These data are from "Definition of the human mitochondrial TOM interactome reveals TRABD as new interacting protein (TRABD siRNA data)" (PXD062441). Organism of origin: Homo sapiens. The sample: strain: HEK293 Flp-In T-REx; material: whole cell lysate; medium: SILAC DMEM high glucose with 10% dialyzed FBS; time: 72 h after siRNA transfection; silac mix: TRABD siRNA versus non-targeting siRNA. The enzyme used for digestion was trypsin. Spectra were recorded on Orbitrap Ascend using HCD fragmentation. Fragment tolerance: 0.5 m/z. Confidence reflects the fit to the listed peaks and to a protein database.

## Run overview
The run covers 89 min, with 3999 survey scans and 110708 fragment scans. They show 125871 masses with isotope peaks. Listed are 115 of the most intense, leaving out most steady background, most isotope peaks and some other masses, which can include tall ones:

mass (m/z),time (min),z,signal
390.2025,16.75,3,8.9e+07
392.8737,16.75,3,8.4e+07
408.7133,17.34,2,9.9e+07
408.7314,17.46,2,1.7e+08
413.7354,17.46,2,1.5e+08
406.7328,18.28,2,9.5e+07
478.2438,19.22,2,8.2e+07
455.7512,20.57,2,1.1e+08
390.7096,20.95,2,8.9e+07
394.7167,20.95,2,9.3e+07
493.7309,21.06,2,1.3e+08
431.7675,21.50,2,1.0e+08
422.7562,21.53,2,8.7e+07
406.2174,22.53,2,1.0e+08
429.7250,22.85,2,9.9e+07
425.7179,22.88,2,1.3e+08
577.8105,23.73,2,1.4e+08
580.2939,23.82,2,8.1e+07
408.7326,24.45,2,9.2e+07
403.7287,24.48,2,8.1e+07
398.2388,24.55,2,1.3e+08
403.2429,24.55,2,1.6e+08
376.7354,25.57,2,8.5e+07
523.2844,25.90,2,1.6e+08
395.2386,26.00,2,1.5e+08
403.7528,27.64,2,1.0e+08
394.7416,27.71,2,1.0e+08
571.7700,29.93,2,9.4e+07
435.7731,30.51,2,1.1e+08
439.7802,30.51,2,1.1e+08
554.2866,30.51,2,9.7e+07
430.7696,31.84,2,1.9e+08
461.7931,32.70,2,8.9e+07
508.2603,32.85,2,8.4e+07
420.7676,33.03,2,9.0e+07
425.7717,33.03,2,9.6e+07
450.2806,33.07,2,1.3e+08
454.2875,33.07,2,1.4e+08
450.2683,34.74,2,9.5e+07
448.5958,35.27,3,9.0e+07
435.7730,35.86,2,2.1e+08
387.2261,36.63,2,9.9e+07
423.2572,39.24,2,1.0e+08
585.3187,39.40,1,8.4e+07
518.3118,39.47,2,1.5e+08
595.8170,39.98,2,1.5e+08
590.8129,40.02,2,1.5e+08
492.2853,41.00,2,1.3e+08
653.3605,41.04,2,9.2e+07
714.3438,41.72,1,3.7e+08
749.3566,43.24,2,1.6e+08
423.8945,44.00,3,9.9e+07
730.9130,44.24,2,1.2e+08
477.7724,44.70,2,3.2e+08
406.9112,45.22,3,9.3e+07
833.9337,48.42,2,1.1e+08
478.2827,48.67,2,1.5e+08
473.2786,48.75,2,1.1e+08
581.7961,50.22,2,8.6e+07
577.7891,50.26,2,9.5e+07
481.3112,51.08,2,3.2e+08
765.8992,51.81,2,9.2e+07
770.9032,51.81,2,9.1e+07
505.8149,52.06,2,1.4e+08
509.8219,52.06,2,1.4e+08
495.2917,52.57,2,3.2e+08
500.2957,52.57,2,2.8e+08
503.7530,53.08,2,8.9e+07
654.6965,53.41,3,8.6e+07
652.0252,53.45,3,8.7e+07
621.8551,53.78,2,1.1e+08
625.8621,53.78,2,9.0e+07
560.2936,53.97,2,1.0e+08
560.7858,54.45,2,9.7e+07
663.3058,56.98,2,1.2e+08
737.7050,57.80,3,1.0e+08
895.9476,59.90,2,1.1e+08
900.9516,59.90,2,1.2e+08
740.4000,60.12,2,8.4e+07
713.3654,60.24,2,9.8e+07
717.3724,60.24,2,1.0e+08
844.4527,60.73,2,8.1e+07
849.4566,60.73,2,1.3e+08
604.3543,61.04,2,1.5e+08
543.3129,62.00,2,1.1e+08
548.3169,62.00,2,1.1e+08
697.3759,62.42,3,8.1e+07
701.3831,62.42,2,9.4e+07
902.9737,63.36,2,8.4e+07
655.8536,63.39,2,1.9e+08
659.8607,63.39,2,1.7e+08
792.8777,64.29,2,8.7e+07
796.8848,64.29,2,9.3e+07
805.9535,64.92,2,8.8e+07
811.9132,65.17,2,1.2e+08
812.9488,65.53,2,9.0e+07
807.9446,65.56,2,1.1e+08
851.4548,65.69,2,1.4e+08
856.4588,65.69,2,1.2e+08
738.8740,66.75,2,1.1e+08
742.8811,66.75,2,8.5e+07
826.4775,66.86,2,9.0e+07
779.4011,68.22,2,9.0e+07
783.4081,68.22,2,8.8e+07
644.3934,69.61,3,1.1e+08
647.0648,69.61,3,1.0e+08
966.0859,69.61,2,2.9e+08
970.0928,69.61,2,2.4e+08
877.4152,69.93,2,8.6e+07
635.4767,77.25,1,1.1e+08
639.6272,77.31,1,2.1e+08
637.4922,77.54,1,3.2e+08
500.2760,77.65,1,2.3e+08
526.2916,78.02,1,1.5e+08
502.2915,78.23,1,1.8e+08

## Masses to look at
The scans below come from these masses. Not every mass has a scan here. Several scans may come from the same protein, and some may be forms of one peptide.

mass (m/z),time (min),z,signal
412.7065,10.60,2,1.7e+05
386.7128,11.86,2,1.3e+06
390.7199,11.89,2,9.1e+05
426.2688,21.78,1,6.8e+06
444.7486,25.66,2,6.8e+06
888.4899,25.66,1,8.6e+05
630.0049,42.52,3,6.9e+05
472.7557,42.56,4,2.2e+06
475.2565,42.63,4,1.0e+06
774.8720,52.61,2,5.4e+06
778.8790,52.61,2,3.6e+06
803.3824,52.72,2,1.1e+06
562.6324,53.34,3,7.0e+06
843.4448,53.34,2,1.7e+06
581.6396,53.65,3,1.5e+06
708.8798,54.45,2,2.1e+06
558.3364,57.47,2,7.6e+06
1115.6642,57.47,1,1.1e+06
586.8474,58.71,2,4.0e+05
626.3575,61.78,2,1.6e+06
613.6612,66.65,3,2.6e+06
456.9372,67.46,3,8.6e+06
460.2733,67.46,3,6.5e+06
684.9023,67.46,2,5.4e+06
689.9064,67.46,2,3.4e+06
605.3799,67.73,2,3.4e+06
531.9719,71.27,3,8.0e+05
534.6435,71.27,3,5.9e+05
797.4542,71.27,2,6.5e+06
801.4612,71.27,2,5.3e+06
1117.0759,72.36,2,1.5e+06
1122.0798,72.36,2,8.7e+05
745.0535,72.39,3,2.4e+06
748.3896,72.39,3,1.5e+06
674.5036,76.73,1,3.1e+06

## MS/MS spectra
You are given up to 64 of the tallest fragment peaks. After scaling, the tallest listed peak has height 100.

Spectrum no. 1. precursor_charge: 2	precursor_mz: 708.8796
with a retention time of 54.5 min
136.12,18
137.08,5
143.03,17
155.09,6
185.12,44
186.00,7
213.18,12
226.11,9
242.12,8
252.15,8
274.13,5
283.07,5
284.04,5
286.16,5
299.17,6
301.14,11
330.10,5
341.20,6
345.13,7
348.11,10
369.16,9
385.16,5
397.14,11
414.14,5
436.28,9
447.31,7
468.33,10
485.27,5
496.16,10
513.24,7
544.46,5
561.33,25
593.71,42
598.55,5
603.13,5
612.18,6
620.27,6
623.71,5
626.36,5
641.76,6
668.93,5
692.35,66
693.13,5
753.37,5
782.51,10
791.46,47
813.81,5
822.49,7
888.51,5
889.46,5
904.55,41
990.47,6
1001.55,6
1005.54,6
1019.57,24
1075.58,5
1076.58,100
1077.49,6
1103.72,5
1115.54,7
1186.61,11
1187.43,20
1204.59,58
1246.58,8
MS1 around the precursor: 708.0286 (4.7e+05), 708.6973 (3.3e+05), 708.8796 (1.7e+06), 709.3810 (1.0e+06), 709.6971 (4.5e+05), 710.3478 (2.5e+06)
Explained peaks: y_1 +R[Label:13C(6)15N(4)] (185.12), y_2 +Y (348.11), y_3 +V (447.31), y_4 +N (561.33), y_5 +M (692.35), y_6 +V (791.46), y_7 +L (904.55), y_8 +D (1019.57), y_9 +G (1076.58), y_10 +Q (1204.59), b_2 +VL (213.18), b_3 +Q (341.20), b_5 +GD (513.24), b_6 +L (626.36), y_8-H2O (1001.55), y_10-H2O (1186.61), b_5-NH3 (496.16), a_5 (485.27), Imm-Y (136.12), y_9+i (1077.49)
Potential peptides:
1. VLQGDLVMNVYR[Label:13C(6)15N(4)] [secure]
Source protein: Fatty acid synthase (FASN, P49327)

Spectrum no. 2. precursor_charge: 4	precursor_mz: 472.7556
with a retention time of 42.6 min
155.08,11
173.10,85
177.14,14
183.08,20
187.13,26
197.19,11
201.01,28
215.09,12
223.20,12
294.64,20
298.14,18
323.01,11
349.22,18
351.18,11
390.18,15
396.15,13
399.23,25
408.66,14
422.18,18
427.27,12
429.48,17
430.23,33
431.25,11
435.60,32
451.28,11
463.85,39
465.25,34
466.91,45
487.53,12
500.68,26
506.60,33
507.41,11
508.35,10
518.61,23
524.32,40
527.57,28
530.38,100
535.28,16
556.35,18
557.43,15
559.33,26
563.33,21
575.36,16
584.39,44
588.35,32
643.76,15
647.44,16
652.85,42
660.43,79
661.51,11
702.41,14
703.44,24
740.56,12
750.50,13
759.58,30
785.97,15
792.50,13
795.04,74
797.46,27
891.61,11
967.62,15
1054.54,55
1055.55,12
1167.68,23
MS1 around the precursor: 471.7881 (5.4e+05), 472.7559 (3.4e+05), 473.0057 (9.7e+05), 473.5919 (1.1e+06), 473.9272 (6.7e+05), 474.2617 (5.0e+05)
Explained peaks: y_4 (430.23), y_5 +E (559.33), y_6 +T (660.43), y_7 +H (797.46), y_7(2+) (399.23), y_9 +GL (967.62), y_10 +S (1054.54), y_11 +I (1167.68), y_12(2+) +H (652.85), y_12(3+) (435.60), y_13(2+) +V (702.41), y_15(2+) +GG (759.58), y_15(3+) (506.60), y_16(2+) +A (795.04), y_16(3+) (530.38), y_11-H2O(2+) (575.36), y_16-H2O(2+) (785.97), b_2-H2O (183.08), b_8-H2O (703.44), a_2 (173.10), a_7 (556.35), b_7 or y_11(2+) (584.39), y_4+i (431.25), y_6+i (661.51), y_10+i (1055.55)
Potential peptides:
1. VTVAGGVHISGLHTESAPR [secure]
Source protein: Fatty acid synthase (FASN, P49327)

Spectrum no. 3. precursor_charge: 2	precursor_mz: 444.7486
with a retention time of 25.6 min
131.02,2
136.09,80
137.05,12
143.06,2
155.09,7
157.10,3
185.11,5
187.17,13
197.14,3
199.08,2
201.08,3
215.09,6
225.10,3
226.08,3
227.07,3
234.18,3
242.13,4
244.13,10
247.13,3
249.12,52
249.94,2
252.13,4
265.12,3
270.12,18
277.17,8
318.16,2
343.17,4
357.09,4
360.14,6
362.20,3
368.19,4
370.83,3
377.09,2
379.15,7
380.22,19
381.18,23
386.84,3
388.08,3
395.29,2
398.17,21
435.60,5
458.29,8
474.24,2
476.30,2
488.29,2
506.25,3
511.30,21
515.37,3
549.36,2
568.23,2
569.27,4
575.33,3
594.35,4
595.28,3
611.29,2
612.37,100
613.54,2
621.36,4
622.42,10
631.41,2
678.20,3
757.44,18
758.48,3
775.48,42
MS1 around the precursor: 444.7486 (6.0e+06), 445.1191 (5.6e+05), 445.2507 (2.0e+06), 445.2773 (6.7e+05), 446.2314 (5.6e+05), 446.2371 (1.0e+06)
Explained peaks: y_1 +K[Label:13C(6)15N(2)] (155.09), y_2 +D (270.12), y_3 +Q (398.17), y_4 +L (511.30), y_5 +T (612.37), y_6 +Y (775.48), b_2 +LY (277.17), y_2-H2O (252.13), y_3-H2O (380.22), y_3-NH3 (381.18), y_5-H2O (594.35), y_6-H2O (757.44), b_3-H2O (360.14), a_2 (249.12), Imm-Y (136.09), y_5+i (613.54)
Potential peptides:
1. LYTLQDK[Label:13C(6)15N(2)] [secure]
Source protein: Fatty acid synthase (FASN, P49327)

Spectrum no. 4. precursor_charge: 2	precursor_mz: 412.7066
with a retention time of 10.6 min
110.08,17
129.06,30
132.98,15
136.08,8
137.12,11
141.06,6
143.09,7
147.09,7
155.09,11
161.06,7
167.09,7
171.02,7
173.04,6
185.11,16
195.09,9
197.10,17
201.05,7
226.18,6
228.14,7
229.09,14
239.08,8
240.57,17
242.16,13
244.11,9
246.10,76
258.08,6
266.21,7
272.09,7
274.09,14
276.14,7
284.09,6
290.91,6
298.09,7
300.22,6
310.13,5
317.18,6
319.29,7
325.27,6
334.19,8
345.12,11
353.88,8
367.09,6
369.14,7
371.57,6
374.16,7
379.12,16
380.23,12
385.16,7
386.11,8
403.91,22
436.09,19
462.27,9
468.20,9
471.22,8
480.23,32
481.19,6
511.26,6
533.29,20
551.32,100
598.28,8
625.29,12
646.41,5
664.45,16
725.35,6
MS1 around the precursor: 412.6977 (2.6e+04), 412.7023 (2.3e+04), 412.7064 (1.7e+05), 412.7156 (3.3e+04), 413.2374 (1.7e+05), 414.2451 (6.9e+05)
Explained peaks: y_1 +R[Label:13C(6)15N(4)] (185.11), y_2 +G (242.16), y_3 +H (379.12), y_4 +T (480.23), y_4(2+) (240.57), y_5 +A (551.32), y_5(2+) (276.14), y_6 +L (664.45), b_2 +C[Carbamidomethyl]L (274.09), b_3 +A (345.12), y_1-H2O (167.09), y_4-H2O (462.27), y_5-H2O (533.29), y_6-H2O (646.41), a_1 (132.98), a_2 (246.10), a_3 (317.18), precursor-H2O(2+) (403.91), Imm-H (110.08), y_4+i (481.19)
Potential peptides:
1. C[Carbamidomethyl]LATHGR[Label:13C(6)15N(4)] [secure]
Source protein: Fatty acid synthase (FASN, P49327)

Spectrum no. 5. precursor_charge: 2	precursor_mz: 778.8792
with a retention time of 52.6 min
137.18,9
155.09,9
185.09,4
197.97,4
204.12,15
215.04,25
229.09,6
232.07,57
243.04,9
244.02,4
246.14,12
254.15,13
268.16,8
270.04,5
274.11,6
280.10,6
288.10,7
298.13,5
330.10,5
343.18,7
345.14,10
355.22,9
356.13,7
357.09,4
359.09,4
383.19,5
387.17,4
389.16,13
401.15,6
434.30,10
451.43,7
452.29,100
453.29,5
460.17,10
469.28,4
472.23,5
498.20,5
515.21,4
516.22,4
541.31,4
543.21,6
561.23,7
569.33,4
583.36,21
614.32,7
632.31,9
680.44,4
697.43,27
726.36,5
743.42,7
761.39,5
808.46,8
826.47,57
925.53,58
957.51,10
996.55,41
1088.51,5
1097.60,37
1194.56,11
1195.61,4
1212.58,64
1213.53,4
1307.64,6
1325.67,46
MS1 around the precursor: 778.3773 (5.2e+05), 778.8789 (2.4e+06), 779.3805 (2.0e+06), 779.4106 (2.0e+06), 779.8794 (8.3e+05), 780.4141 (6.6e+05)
Explained peaks: y_1 +K[Label:13C(6)15N(2)] (155.09), y_2 +L (268.16), y_3 +S (355.22), y_4 +P (452.29), y_5 +M (583.36), y_6 +N (697.43), y_7 +E (826.47), y_8 +V (925.53), y_9 +A (996.55), y_10 +T (1097.60), y_11 +D (1212.58), y_12 +L (1325.67), y_13(2+) +C[Carbamidomethyl] (743.42), b_2 +AC[Carbamidomethyl] (232.07), b_3 +L (345.14), b_4 +D (460.17), b_5 +T (561.23), b_6 +A (632.31), y_1-H2O (137.18), y_4-H2O (434.30), y_6-NH3 (680.44), y_7-H2O (808.46), y_11-H2O (1194.56), y_12-H2O (1307.64), b_2-NH3 (215.04), b_5-H2O (543.21), b_6-H2O (614.32), b_9-NH3 (957.51), b_10-NH3 (1088.51), a_2 (204.12), y_4+i (453.29), y_11+i (1213.53)
Potential peptides:
1. AC[Carbamidomethyl]LDTAVENMPSLK[Label:13C(6)15N(2)] [secure]
Source protein: Fatty acid synthase (FASN, P49327)

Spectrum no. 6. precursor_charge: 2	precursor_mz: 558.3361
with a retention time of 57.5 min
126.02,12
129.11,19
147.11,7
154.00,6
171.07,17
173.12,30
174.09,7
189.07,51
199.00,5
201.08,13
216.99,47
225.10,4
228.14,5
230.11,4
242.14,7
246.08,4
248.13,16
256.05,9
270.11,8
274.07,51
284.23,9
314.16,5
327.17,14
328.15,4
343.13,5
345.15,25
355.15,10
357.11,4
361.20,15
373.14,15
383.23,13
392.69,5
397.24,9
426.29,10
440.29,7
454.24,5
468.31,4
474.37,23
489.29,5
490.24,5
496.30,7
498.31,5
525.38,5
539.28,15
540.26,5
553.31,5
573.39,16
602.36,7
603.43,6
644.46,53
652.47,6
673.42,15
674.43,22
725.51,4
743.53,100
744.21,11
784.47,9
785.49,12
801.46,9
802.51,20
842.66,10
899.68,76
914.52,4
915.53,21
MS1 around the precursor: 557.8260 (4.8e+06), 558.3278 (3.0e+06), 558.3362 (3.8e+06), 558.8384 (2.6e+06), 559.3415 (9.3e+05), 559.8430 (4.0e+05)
Explained peaks: y_1 +K (147.11), y_2 +T (248.13), y_3 +L (361.20), y_4 +L (474.37), y_5 +V (573.39), y_6 +A (644.46), y_7 +V (743.53), y_8 +V (842.66), y_9 +G (899.68), b_2 +SE (216.99), b_3 +G (274.07), b_4 +V (373.14), y_1-H2O (129.11), y_2-H2O (230.11), y_3-H2O (343.13), y_7-H2O (725.51), b_2-H2O (199.00), b_3-H2O (256.05), b_4-H2O (355.15), b_5-H2O (454.24), b_6-H2O (525.38), a_2 (189.07), a_3 (246.08), a_4 (345.15)
Potential peptides:
1. SEGVVAVLLTK [secure]
Source protein: Fatty acid synthase (FASN, P49327)

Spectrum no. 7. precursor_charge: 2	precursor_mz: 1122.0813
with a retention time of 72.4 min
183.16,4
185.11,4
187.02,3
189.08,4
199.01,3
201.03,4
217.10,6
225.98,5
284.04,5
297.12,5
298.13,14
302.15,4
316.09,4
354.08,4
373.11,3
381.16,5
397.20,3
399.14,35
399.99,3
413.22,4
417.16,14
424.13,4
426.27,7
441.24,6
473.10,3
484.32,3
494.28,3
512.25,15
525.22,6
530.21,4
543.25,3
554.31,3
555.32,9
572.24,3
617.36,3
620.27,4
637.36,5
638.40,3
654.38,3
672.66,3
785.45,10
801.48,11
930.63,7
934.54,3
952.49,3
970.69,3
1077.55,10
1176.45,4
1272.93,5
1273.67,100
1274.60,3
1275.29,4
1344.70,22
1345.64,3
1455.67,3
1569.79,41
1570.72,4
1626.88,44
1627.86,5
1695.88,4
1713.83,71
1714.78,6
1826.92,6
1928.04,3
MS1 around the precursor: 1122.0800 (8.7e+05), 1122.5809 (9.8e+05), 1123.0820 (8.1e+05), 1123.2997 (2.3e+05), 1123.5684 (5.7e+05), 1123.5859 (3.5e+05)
Explained peaks: y_1 +R[Label:13C(6)15N(4)] (185.11), y_3 +QL (426.27), y_4 +E (555.32), y_5 +V (654.38), y_6 +F (801.48), y_7 +E (930.63), y_8 +F (1077.55), y_10 +PV (1273.67), y_11 +A (1344.70), y_13 +PQ (1569.79), y_13(2+) (785.45), y_14 +G (1626.88), y_15 +S (1713.83), y_16 +I (1826.92), y_17 +T (1928.04), b_2 +DT (217.10), b_3 +V (316.09), b_4 +T (417.16), b_5 +I (530.21), b_6 +S (617.36), y_12-NH3 (1455.67), y_15-H2O (1695.88), b_2-H2O (199.01), b_4-H2O (399.14), b_5-H2O (512.25), b_10-H2O (952.49), a_2 (189.08), b_3-H2O or y_2 (298.13), b_4-H2O+i (399.99), y_10+i (1274.60), y_11+i (1345.64), y_13+i (1570.72), y_14+i (1627.86), y_15+i (1714.78)
Potential peptides:
1. DTVTISGPQAPVFEFVEQLR[Label:13C(6)15N(4)] [secure]
Source protein: Fatty acid synthase (FASN, P49327)

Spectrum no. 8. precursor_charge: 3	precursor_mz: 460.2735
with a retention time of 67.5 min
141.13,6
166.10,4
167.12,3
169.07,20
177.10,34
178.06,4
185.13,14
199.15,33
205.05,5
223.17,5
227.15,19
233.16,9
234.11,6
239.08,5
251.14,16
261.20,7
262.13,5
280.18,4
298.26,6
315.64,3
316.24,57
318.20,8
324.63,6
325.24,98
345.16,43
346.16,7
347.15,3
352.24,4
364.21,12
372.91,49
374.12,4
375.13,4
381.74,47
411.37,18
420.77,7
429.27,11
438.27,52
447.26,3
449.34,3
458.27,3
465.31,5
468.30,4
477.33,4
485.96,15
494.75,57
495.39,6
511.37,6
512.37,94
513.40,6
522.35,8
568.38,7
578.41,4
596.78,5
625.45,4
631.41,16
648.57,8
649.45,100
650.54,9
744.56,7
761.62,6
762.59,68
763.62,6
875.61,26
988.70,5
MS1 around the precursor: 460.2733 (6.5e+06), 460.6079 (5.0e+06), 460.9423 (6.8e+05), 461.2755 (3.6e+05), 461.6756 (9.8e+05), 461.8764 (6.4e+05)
Explained peaks: y_1 +R[Label:13C(6)15N(4)] (185.13), y_2 +L (298.26), y_3 +L (411.37), y_4 +T (512.37), y_5 +H (649.45), y_5(2+) (325.24), y_6 +L (762.59), y_6(2+) (381.74), y_7 +L (875.61), y_7(2+) (438.27), y_8 +L (988.70), y_8(2+) (494.75), y_9(2+) +F (568.38), y_11(2+) +GG (625.45), y_5-H2O (631.41), y_6-H2O (744.56), y_7-H2O(2+) (429.27), y_8-H2O(2+) (485.96), b_2-H2O (169.07), b_3-NH3 (227.15), y_4+i (513.40), y_5+i (650.54), y_6+i (763.62)
Potential peptides:
1. EGGFLLLHTLLR[Label:13C(6)15N(4)] [secure]
Source protein: Fatty acid synthase (FASN, P49327)

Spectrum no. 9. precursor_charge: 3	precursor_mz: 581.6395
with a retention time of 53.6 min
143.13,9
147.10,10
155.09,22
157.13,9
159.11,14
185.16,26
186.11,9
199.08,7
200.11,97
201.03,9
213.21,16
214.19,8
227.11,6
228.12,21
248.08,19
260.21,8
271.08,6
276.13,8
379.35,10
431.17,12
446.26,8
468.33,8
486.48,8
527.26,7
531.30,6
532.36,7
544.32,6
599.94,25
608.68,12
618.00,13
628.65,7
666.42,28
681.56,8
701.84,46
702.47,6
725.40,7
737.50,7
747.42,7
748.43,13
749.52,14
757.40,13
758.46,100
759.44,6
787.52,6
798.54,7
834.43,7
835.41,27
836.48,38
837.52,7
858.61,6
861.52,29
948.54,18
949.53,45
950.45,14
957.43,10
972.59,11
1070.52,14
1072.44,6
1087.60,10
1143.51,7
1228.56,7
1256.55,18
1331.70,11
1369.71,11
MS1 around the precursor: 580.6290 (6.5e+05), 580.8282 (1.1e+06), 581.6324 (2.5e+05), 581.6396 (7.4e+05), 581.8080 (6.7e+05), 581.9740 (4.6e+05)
Explained peaks: y_1 +K (147.10), y_2 +L (260.21), y_3 +W (446.26), y_6 +RPV (798.54), y_8 +SS (972.59), y_9 +D (1087.60), y_9(2+) (544.32), y_10(2+) +E (608.68), y_11 +D (1331.70), y_11(2+) (666.42), y_12(2+) +A (701.84), y_12(3+) (468.33), y_13(2+) +L (758.46), b_2 +[Carbamidomethyl]-GI (228.12), b_5 +LAD (527.26), b_8 +EDS (858.61), y_9-NH3 (1070.52), y_13-H2O(2+) (749.52), a_2 (200.11), b_11(2+) or y_10-H2O(2+) (599.94), Imm-W (159.11)
Potential peptides:
1. [Carbamidomethyl]-GILADEDSSRPVWLK [favoured]
Source protein: Fatty acid synthase (FASN, P49327), if the peptide is right

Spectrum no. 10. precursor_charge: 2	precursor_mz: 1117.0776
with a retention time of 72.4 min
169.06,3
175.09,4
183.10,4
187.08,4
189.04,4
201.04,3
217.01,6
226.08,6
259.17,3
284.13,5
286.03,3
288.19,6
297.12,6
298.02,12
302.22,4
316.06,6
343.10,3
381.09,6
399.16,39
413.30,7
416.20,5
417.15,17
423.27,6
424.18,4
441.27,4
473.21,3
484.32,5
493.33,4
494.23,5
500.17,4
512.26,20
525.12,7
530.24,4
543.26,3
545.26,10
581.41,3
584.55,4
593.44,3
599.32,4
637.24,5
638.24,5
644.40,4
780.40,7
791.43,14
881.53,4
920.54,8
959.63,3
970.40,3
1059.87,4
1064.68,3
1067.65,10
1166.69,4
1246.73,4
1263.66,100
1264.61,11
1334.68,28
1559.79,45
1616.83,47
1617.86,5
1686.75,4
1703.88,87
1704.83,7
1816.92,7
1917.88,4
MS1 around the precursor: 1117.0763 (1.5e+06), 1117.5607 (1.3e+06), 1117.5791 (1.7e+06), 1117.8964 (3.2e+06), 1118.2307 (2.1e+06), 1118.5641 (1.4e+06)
Against scan 7, the neutral mass is about 10.01 Da lighter. Shared peaks include scan 7's b_2, b_3, b_4 and b_5. Shifted by that mass: that scan's y_1 to 175.09, y_3 to 416.20, y_4 to 545.26, y_5 to 644.40, y_6 to 791.43.
Explained peaks: y_1 +R (175.09), y_3 +QL (416.20), y_4 +E (545.26), y_5 +V (644.40), y_6 +F (791.43), y_7 +E (920.54), y_10 +PVF (1263.66), y_11 +A (1334.68), y_13 +PQ (1559.79), y_13(2+) (780.40), y_14 +G (1616.83), y_15 +S (1703.88), y_16 +I (1816.92), y_17(2+) +T (959.63), b_2 +DT (217.01), b_3 +V (316.06), b_4 +T (417.15), b_5 +I (530.24), b_10 (970.40), y_10-NH3 (1246.73), y_15-NH3 (1686.75), b_3-H2O (298.02), b_4-H2O (399.16), b_5-H2O (512.26), b_6-H2O (599.32), b_9-H2O (881.53), a_2 (189.04), y_8 or b_11 (1067.65), y_10+i (1264.61), y_14+i (1617.86), y_15+i (1704.83)
Potential peptides:
1. DTVTISGPQAPVFEFVEQLR [secure]
Source protein: Fatty acid synthase (FASN, P49327)

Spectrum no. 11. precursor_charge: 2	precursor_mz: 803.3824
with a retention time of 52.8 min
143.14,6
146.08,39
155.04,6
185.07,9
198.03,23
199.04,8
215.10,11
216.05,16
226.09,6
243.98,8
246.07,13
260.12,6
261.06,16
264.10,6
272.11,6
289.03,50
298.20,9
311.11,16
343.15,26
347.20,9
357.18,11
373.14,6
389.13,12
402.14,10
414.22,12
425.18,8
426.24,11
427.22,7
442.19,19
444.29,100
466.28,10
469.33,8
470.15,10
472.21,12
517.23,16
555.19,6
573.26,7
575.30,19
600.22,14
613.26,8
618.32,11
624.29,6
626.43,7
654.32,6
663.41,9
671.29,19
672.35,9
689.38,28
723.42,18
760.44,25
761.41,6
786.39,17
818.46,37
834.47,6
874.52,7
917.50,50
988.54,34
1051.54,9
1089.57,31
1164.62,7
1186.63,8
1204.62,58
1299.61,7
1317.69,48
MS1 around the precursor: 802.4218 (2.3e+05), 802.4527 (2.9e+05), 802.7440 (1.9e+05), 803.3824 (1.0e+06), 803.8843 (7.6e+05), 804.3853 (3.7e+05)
Explained peaks: y_2 +LK (260.12), y_3 +S (347.20), y_4 +P (444.29), y_5 +M (575.30), y_7 +EN (818.46), y_8 +V (917.50), y_9 +A (988.54), y_10 +T (1089.57), y_11 +D (1204.62), y_12 +L (1317.69), b_2 +[Carbamidomethyl]-AC[Carbamidomethyl] (289.03), b_3 +L (402.14), b_4 +D (517.23), b_5 +T (618.32), y_4-H2O (426.24), y_11-H2O (1186.63), y_12-H2O (1299.61), b_2-NH3 (272.11), b_5-H2O (600.22), b_6-H2O (671.29), a_2 (261.06), y_6 or b_6 (689.38)
Potential peptides:
1. [Carbamidomethyl]-AC[Carbamidomethyl]LDTAVENMPSLK [probable]
Source protein: Fatty acid synthase (FASN, P49327)

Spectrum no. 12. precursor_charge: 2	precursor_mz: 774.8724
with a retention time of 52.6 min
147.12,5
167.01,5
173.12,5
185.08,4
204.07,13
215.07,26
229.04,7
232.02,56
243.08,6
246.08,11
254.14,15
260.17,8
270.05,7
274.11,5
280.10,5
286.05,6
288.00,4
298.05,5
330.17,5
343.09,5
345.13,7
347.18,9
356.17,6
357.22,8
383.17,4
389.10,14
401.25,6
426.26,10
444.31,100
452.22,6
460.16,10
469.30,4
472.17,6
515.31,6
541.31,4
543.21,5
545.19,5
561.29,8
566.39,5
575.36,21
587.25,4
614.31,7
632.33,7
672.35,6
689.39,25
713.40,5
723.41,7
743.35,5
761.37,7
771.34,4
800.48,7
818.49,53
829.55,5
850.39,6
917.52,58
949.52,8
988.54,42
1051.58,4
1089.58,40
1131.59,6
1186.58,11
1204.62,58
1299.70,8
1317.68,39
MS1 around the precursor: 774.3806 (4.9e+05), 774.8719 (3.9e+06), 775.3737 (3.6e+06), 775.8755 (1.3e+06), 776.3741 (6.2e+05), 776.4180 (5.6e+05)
Against scan 11, this peptide measures about 57.02 Da lighter. Shared peaks include that scan's y_4, y_5, y_7, y_8, y_9, y_10, y_11 and y_12. Moved by the same mass: scan 11's b_2 to 232.02, b_3 to 345.13, b_4 to 460.16, b_5 to 561.29.
Explained peaks: y_1 +K (147.12), y_2 +L (260.17), y_3 +S (347.18), y_4 +P (444.31), y_5 +M (575.36), y_6 +N (689.39), y_7 +E (818.49), y_8 +V (917.52), y_9 +A (988.54), y_10 +T (1089.58), y_11 +D (1204.62), y_12 +L (1317.68), b_2 +AC[Carbamidomethyl] (232.02), b_3 +L (345.13), b_4 +D (460.16), b_5 +T (561.29), b_6 +A (632.33), y_3-NH3 (330.17), y_4-H2O (426.26), y_6-NH3 (672.35), y_7-H2O (800.48), y_11-H2O (1186.58), y_12-H2O (1299.70), b_2-NH3 (215.07), b_5-H2O (543.21), b_6-H2O (614.31), b_7-H2O (713.40), a_2 (204.07)
Potential peptides:
1. AC[Carbamidomethyl]LDTAVENMPSLK [secure]
Source protein: Fatty acid synthase (FASN, P49327)

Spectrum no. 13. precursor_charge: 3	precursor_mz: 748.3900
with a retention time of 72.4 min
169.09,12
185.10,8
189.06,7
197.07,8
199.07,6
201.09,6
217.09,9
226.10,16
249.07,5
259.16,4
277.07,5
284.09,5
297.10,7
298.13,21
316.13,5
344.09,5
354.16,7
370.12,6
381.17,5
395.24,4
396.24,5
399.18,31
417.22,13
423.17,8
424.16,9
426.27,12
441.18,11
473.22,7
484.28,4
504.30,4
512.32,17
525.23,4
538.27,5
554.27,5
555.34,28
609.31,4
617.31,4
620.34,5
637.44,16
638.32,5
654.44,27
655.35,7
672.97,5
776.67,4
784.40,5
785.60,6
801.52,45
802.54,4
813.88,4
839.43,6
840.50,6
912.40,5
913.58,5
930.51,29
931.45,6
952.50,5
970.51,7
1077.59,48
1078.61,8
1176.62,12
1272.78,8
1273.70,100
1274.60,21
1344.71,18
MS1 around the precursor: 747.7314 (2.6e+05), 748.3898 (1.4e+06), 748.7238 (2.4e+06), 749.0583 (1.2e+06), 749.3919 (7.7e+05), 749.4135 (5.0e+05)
The same neutral mass as scan 7, at another charge and at about the same time. Shared peaks include that scan's y_4, y_5, y_6, y_7, y_8, y_10, y_11 and y_13(2+).
Explained peaks: y_1 +R[Label:13C(6)15N(4)] (185.10), y_3 +QL (426.27), y_4 +E (555.34), y_5 +V (654.44), y_6 +F (801.52), y_7 +E (930.51), y_8 +F (1077.59), y_9 +V (1176.62), y_10 +P (1273.70), y_10(2+) (637.44), y_11 +A (1344.71), y_11(2+) (672.97), y_13(2+) +PQ (785.60), y_14(2+) +G (813.88), b_2 +DT (217.09), b_3 +V (316.13), b_4 +T (417.22), b_6 +IS (617.31), b_10 (970.51), y_4-NH3 (538.27), y_6-NH3 (784.40), y_7-H2O (912.40), y_7-NH3 (913.58), b_2-H2O (199.07), b_4-H2O (399.18), b_5-H2O (512.32), b_10-H2O (952.50), b_11-H2O(2+) (525.23), a_2 (189.06), b_3-H2O or y_2 (298.13), y_5+i (655.35), y_6+i (802.54), y_7+i (931.45), y_8+i (1078.61), y_10+i (1274.60)
Potential peptides:
1. DTVTISGPQAPVFEFVEQLR[Label:13C(6)15N(4)] [secure]
Source protein: Fatty acid synthase (FASN, P49327)

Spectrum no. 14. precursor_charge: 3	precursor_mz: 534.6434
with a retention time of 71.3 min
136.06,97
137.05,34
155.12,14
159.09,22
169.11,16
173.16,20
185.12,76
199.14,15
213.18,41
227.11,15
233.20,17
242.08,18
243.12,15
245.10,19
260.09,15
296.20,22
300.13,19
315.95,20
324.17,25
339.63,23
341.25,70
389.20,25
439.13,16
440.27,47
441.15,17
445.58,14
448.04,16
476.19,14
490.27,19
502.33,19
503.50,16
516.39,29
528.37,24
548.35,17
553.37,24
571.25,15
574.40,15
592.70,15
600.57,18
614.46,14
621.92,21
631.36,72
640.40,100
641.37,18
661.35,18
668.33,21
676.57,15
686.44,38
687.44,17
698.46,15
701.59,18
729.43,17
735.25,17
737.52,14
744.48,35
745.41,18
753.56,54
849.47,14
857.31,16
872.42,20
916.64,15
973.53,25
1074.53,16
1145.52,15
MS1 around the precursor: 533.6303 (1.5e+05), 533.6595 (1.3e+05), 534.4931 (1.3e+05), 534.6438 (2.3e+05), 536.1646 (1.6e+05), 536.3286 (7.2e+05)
Explained peaks: y_1 +K[Label:13C(6)15N(2)] (155.12), y_2 +W (341.25), y_3 +V (440.27), y_4 +I (553.37), y_5 +S (640.40), y_6 +L (753.56), y_7 +Y (916.64), y_8 +G (973.53), y_9 +T (1074.53), y_10 +A (1145.52), y_11(2+) +P (621.92), b_2 +VL (213.18), b_5 +FPA (528.37), b_7 +TG (686.44), b_8 +Y (849.47), b_12(2+) (631.36), y_2-NH3 (324.17), b_10-H2O(2+) (516.39), a_2 (185.12), Imm-Y (136.06), Imm-W (159.09), y_3+i (441.15), y_5+i (641.37), b_7+i (687.44)
Potential peptides:
1. VLFPATGYLSIVWK[Label:13C(6)15N(2)] [secure]
Source protein: Fatty acid synthase (FASN, P49327)

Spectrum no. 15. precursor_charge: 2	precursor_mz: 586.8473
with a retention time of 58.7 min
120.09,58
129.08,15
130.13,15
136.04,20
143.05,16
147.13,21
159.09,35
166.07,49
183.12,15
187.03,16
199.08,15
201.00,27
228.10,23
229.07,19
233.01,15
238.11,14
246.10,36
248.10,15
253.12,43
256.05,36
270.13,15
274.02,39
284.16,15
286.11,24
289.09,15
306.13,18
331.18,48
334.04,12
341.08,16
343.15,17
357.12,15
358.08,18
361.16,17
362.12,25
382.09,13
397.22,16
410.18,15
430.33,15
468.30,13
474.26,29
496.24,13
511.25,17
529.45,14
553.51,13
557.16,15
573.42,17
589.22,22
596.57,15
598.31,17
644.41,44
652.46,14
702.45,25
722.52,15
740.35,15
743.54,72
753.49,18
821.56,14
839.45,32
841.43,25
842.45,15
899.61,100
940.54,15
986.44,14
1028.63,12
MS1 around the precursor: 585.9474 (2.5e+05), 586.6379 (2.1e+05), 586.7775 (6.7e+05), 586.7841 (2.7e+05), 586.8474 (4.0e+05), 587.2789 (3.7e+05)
Against scan 6, this peptide measures about 57.02 Da heavier. The peaks in common include scan 6's y_1, y_2, y_3, y_4, y_5, y_6, y_7 and y_9. Shifted by that mass: scan 6's b_2 to 274.02, b_3 to 331.18, b_4 to 430.33.
Explained peaks: y_1 +K (147.13), y_2 +T (248.10), y_3 +L (361.16), y_4 +L (474.26), y_5 +V (573.42), y_6 +A (644.41), y_7 +V (743.54), y_9 +GV (899.61), y_10 +E (1028.63), b_2 +[Carbamidomethyl]-SE (274.02), b_3 +G (331.18), b_4 +V (430.33), y_1-H2O (129.08), y_1-NH3 (130.13), b_2-H2O (256.05), b_5-H2O (511.25), a_2 (246.10)
Potential peptides:
1. [Carbamidomethyl]-SEGVVAVLLTK [probable]
Source protein: Fatty acid synthase (FASN, P49327)

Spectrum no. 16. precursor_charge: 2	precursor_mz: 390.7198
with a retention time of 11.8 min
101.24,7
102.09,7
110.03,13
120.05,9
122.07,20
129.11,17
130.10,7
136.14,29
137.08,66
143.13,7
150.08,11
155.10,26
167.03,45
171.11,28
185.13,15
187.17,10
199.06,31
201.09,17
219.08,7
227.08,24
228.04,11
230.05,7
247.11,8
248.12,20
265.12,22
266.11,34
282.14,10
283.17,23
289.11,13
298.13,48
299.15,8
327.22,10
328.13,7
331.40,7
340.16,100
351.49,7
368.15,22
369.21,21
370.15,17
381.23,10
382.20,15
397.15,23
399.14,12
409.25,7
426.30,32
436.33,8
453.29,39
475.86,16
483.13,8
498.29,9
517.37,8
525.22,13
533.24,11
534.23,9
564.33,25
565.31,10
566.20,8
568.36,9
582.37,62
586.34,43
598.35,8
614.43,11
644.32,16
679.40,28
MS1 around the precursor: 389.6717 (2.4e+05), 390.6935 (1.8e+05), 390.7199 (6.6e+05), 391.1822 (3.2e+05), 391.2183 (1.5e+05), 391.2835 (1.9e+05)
Explained peaks: y_1 +K[Label:13C(6)15N(2)] (155.10), y_2 +Q (283.17), y_4 +AV (453.29), y_5 +E (582.37), y_6 +P (679.40), y_6(2+) (340.16), b_2 +TP (199.06), b_3 +E (328.13), b_4 +A (399.14), b_5 +V (498.29), y_1-H2O (137.08), y_2-H2O (265.12), y_2-NH3 (266.11), y_4-NH3 (436.33), y_5-H2O (564.33), a_2 (171.11), a_6 (598.35)
Potential peptides:
1. TPEAVQK[Label:13C(6)15N(2)] [secure]
Source protein: Fatty acid synthase (FASN, P49327)

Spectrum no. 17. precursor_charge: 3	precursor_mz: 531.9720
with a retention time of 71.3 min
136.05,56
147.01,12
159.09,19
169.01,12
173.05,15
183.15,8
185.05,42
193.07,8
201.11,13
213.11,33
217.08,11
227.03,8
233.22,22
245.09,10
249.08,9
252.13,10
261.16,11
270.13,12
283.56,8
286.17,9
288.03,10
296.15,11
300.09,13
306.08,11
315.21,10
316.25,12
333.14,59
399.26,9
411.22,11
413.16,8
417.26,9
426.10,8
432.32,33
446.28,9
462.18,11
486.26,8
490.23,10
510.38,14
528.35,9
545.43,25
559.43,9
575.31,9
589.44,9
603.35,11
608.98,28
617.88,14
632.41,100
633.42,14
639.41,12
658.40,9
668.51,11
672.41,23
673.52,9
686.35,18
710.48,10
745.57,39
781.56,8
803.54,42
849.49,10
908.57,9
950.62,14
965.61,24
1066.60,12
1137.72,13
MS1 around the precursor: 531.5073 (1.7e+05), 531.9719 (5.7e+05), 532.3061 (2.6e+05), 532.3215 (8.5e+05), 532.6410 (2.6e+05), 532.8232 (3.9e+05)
Compared with scan 14, this peptide measures about 8.01 Da lighter. Recurring here: that scan's b_2, b_5, b_7 and b_8. Moved by the same mass: that scan's y_2 to 333.14, y_3 to 432.32, y_4 to 545.43, y_5 to 632.41, y_6 to 745.57.
Explained peaks: y_2 +WK (333.14), y_3 +V (432.32), y_4 +I (545.43), y_5 +S (632.41), y_6 +L (745.57), y_7 +Y (908.57), y_8 +G (965.61), y_9 +T (1066.60), y_10 +A (1137.72), y_11(2+) +P (617.88), b_2 +VL (213.11), b_5 +FPA (528.35), b_7 +TG (686.35), b_8 +Y (849.49), y_2-NH3 (316.25), b_5-H2O (510.38), y_2-H2O or b_6(2+) (315.21), Imm-Y (136.05), Imm-W (159.09), y_5+i (633.42)
Potential peptides:
1. VLFPATGYLSIVWK [secure]
Source protein: Fatty acid synthase (FASN, P49327)

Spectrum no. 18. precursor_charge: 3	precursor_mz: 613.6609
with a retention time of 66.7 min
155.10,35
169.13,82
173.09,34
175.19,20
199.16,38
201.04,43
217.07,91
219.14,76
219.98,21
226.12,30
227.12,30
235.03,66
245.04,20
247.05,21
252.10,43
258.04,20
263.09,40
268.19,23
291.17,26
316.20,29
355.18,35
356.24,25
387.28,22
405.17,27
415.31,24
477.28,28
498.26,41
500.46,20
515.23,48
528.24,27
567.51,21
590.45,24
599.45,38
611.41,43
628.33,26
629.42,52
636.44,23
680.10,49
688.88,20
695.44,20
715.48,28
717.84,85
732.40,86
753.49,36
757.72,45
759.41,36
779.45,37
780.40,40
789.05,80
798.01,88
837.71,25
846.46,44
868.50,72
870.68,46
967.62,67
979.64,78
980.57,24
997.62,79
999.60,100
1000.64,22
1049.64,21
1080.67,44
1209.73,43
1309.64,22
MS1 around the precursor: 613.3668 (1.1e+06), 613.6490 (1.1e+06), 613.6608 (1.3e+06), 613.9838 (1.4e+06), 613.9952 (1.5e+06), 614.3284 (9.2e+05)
Explained peaks: y_1 +K[Label:13C(6)15N(2)] (155.10), y_2 +L (268.19), y_3 +F (415.31), y_4 +I (528.24), y_5 +A (599.45), y_9 (997.62), y_12(2+) +QNH (688.88), y_13(2+) +S (732.40), y_14(2+) +L (789.05), y_15(2+) +D (846.46), b_2 +FD (263.09), y_15-H2O(2+) (837.71), b_2-H2O (245.04), a_2 (235.03)
Potential peptides:
1. FDLSQNHPLGMAIFLK[Label:13C(6)15N(2)] [secure]
Source protein: Fatty acid synthase (FASN, P49327)

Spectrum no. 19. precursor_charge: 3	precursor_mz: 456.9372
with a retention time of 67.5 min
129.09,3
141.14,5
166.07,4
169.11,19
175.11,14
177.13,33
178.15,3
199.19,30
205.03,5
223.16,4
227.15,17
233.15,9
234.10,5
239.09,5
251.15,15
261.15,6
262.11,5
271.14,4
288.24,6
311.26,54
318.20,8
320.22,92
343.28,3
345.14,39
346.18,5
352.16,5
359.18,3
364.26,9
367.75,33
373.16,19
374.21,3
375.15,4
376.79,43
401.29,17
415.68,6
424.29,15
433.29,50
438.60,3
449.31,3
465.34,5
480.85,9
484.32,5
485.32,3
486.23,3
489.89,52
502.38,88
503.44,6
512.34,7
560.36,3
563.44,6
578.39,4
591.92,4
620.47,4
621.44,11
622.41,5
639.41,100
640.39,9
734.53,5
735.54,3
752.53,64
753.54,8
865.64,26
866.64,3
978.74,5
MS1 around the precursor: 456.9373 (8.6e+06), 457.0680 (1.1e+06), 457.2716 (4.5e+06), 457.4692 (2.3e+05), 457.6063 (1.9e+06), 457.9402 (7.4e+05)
Compared with scan 8, this peptide measures about 10.01 Da lighter. Shifted by that mass: that scan's y_1 to 175.11, y_2 to 288.24, y_3 to 401.29, y_4 to 502.38, y_5 to 639.41.
Explained peaks: y_1 +R (175.11), y_2 +L (288.24), y_3 +L (401.29), y_4 +T (502.38), y_5 +H (639.41), y_5(2+) (320.22), y_6 +L (752.53), y_6(2+) (376.79), y_7 +L (865.64), y_7(2+) (433.29), y_8 +L (978.74), y_8(2+) (489.89), y_9(2+) +F (563.44), y_10(2+) +G (591.92), y_11(2+) +G (620.47), y_4-H2O (484.32), y_5-H2O (621.44), y_6-H2O (734.53), y_6-H2O(2+) (367.75), y_7-H2O(2+) (424.29), y_8-H2O(2+) (480.85), b_2-H2O (169.11), b_4-H2O (373.16), b_5-H2O (486.23), b_4-H2O+i (374.21), y_4+i (503.44), y_5+i (640.39), y_6-H2O+i (735.54), y_6+i (753.54), y_7+i (866.64)
Potential peptides:
1. EGGFLLLHTLLR [secure]
Source protein: Fatty acid synthase (FASN, P49327)

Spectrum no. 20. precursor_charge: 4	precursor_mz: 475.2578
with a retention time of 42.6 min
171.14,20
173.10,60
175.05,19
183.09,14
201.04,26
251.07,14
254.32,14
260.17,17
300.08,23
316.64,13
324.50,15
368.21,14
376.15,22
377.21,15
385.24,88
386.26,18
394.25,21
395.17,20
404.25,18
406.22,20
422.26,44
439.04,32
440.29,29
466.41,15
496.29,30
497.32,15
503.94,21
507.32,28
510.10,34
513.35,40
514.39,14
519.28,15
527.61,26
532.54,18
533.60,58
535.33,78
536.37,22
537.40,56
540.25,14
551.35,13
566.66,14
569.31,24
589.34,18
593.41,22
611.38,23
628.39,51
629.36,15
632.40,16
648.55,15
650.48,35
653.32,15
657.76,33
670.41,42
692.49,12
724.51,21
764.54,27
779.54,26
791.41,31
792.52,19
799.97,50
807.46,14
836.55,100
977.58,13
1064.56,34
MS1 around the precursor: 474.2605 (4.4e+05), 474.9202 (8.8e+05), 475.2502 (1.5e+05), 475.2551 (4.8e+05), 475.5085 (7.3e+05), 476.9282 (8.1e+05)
Compared with scan 2, this peptide measures about 10.01 Da heavier. Moved by the same mass: that scan's y_4 to 440.29, y_5 to 569.31, y_6 to 670.41, y_7 to 807.46, y_9 to 977.58.
Explained peaks: y_4 (440.29), y_5 +E (569.31), y_6 +T (670.41), y_7 +H (807.46), y_9 +GL (977.58), y_10 +S (1064.56), y_11(2+) +I (589.34), y_12(2+) +H (657.76), y_12(3+) (439.04), y_15(3+) +GGV (510.10), y_16(2+) +A (799.97), b_2 +VT (201.04), b_3 +V (300.08), y_4-H2O (422.26), y_6-NH3 (653.32), b_2-H2O (183.09), b_12-H2O(2+) (537.40), a_2 (173.10), y_15(2+) or b_16-H2O(2+) (764.54)
Potential peptides:
1. VTVAGGVHISGLHTESAPR[Label:13C(6)15N(4)] [secure]
Source protein: Fatty acid synthase (FASN, P49327)

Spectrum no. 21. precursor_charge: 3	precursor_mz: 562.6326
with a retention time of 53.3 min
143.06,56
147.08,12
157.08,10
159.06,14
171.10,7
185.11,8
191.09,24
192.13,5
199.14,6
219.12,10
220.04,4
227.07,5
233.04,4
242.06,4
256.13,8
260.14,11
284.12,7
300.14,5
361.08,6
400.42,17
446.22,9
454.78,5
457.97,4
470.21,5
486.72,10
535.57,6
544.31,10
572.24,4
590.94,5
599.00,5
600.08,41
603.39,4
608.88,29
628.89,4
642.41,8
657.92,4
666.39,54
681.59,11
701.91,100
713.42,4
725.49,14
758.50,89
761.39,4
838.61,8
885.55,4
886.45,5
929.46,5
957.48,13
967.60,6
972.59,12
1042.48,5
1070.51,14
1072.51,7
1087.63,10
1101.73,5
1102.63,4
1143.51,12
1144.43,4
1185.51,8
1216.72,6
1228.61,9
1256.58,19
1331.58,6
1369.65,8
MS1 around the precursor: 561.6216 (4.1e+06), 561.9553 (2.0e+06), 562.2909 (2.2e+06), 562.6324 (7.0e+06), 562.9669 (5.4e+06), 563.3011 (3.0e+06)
Explained peaks: y_1 +K (147.08), y_2 +L (260.14), y_3 +W (446.22), y_5 +PV (642.41), y_7 +SR (885.55), y_8 +S (972.59), y_8(2+) (486.72), y_9 +D (1087.63), y_9(2+) (544.31), y_10 +E (1216.72), y_10(2+) (608.88), y_11 +D (1331.58), y_11(2+) (666.39), y_12(2+) +A (701.91), y_13(2+) +L (758.50), b_2 +GI (171.10), b_3 +L (284.12), b_5 +AD (470.21), y_2-H2O (242.06), y_9-NH3 (1070.51), y_10-H2O(2+) (600.08), b_14-H2O(2+) (761.39), a_2 (143.06), a_3 (256.13), Imm-W (159.06)
Potential peptides:
1. GILADEDSSRPVWLK [secure]
Source protein: Fatty acid synthase (FASN, P49327)

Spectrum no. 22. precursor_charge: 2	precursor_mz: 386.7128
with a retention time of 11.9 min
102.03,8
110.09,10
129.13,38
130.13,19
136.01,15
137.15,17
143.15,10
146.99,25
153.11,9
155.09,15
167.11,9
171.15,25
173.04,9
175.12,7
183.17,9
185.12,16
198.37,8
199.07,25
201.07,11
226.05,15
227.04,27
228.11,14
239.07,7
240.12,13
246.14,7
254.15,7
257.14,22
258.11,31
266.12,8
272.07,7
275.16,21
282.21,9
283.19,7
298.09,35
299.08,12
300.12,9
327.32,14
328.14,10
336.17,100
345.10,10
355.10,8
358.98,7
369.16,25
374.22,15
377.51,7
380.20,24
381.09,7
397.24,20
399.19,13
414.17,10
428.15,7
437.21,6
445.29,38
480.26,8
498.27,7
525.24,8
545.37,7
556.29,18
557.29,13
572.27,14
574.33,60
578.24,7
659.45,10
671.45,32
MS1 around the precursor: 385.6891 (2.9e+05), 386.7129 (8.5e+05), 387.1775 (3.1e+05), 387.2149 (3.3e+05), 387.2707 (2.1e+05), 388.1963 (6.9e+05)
Relative to scan 16, the neutral mass is about 8.01 Da lighter. Shared peaks include scan 16's b_2, b_3, b_4 and b_5. Shifted by that mass: that scan's y_1 to 146.99, y_2 to 275.16, y_4 to 445.29, y_5 to 574.33, y_6 to 671.45.
Explained peaks: y_1 +K (146.99), y_2 +Q (275.16), y_3 +V (374.22), y_4 +A (445.29), y_5 +E (574.33), y_6 +P (671.45), y_6(2+) (336.17), b_2 +TP (199.07), b_3 +E (328.14), b_4 +A (399.19), b_5 +V (498.27), y_1-H2O (129.13), y_2-H2O (257.14), y_2-NH3 (258.11), y_4-NH3 (428.15), y_5-H2O (556.29), b_5-H2O (480.26), a_2 (171.15)
Potential peptides:
1. TPEAVQK [secure]
Source protein: Fatty acid synthase (FASN, P49327)

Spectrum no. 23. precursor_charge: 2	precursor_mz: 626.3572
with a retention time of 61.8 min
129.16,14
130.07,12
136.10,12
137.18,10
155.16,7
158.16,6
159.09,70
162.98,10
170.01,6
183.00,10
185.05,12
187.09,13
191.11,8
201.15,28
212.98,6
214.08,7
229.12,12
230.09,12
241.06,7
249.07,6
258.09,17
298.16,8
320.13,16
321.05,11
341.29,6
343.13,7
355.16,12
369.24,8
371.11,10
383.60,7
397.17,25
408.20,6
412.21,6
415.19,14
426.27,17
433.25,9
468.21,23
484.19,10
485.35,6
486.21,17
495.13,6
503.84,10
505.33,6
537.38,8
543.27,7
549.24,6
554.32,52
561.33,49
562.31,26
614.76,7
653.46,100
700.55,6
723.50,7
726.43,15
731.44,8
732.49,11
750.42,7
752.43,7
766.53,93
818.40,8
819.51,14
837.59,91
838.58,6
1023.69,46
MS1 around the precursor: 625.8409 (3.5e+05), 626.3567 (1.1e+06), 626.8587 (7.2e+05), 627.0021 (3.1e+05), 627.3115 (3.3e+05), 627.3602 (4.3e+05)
Explained peaks: y_1 +R[Label:13C(6)15N(4)] (185.05), y_2 +I (298.16), y_3 +G (355.16), y_4 +A (426.27), y_5 +Q (554.32), y_6 +V (653.46), y_7 +L (766.53), y_8 +A (837.59), y_9 +W (1023.69), b_2 +EV (229.12), b_3 +W (415.19), b_4 +A (486.21), y_4-H2O (408.20), y_8-H2O (819.51), b_3-H2O (397.17), b_4-H2O (468.21), a_2 (201.15), Imm-W (159.09), y_8+i (838.58)
Potential peptides:
1. EVWALVQAGIR[Label:13C(6)15N(4)] [secure]
Source protein: Fatty acid synthase (FASN, P49327)

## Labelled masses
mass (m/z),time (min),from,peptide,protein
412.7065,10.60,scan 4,C[Carbamidomethyl]LATHGR[Label:13C(6)15N(4)],FASN
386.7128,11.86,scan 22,TPEAVQK,FASN
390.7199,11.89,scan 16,TPEAVQK[Label:13C(6)15N(2)],FASN
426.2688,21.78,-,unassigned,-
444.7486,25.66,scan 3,LYTLQDK[Label:13C(6)15N(2)],FASN
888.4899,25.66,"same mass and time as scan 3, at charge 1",LYTLQDK[Label:13C(6)15N(2)],FASN
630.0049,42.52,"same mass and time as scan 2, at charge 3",VTVAGGVHISGLHTESAPR,FASN
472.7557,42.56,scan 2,VTVAGGVHISGLHTESAPR,FASN
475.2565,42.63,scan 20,VTVAGGVHISGLHTESAPR[Label:13C(6)15N(4)],FASN
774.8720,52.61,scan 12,AC[Carbamidomethyl]LDTAVENMPSLK,FASN
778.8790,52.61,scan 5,AC[Carbamidomethyl]LDTAVENMPSLK[Label:13C(6)15N(2)],FASN
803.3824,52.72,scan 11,[Carbamidomethyl]-AC[Carbamidomethyl]LDTAVENMPSLK,FASN
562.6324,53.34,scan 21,GILADEDSSRPVWLK,FASN
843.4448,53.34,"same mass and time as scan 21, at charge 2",GILADEDSSRPVWLK,FASN
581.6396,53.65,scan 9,[Carbamidomethyl]-GILADEDSSRPVWLK (uncertain),"FASN, if the peptide is right"
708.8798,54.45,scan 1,VLQGDLVMNVYR[Label:13C(6)15N(4)],FASN
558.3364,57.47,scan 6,SEGVVAVLLTK,FASN
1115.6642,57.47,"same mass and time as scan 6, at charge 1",SEGVVAVLLTK,FASN
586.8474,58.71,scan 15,[Carbamidomethyl]-SEGVVAVLLTK,FASN
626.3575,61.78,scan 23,EVWALVQAGIR[Label:13C(6)15N(4)],FASN
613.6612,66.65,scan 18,FDLSQNHPLGMAIFLK[Label:13C(6)15N(2)],FASN
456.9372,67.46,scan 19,EGGFLLLHTLLR,FASN
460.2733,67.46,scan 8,EGGFLLLHTLLR[Label:13C(6)15N(4)],FASN
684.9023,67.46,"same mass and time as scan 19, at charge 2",EGGFLLLHTLLR,FASN
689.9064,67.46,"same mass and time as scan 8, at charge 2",EGGFLLLHTLLR[Label:13C(6)15N(4)],FASN
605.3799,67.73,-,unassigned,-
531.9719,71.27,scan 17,VLFPATGYLSIVWK,FASN
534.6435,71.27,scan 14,VLFPATGYLSIVWK[Label:13C(6)15N(2)],FASN
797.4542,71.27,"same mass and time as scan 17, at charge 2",VLFPATGYLSIVWK,FASN
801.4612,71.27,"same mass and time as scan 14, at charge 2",VLFPATGYLSIVWK[Label:13C(6)15N(2)],FASN
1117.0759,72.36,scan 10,DTVTISGPQAPVFEFVEQLR,FASN
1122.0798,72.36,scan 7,DTVTISGPQAPVFEFVEQLR[Label:13C(6)15N(4)],FASN
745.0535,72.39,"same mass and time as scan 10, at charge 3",DTVTISGPQAPVFEFVEQLR,FASN
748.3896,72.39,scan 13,DTVTISGPQAPVFEFVEQLR[Label:13C(6)15N(4)],FASN
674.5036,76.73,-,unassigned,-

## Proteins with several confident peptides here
- Scans 1, 2, 3, 4, 5, 6, 7, 8, 10, 11, 12, 13, 14, 15, 16, 17, 18, 19, 20, 21, 22 and 23: 13 peptides of Fatty acid synthase (FASN, P49327). These scans cover residues 225-235, 430-436, 647-666, 884-897, 1066-1072, 1086-1104, 1226-1239, 1338-1349, 1430-1444, 1496-1507, 1759-1765, 1772-1787 and 1809-1819 of its 2511 residues. Scan 9 may belong here too.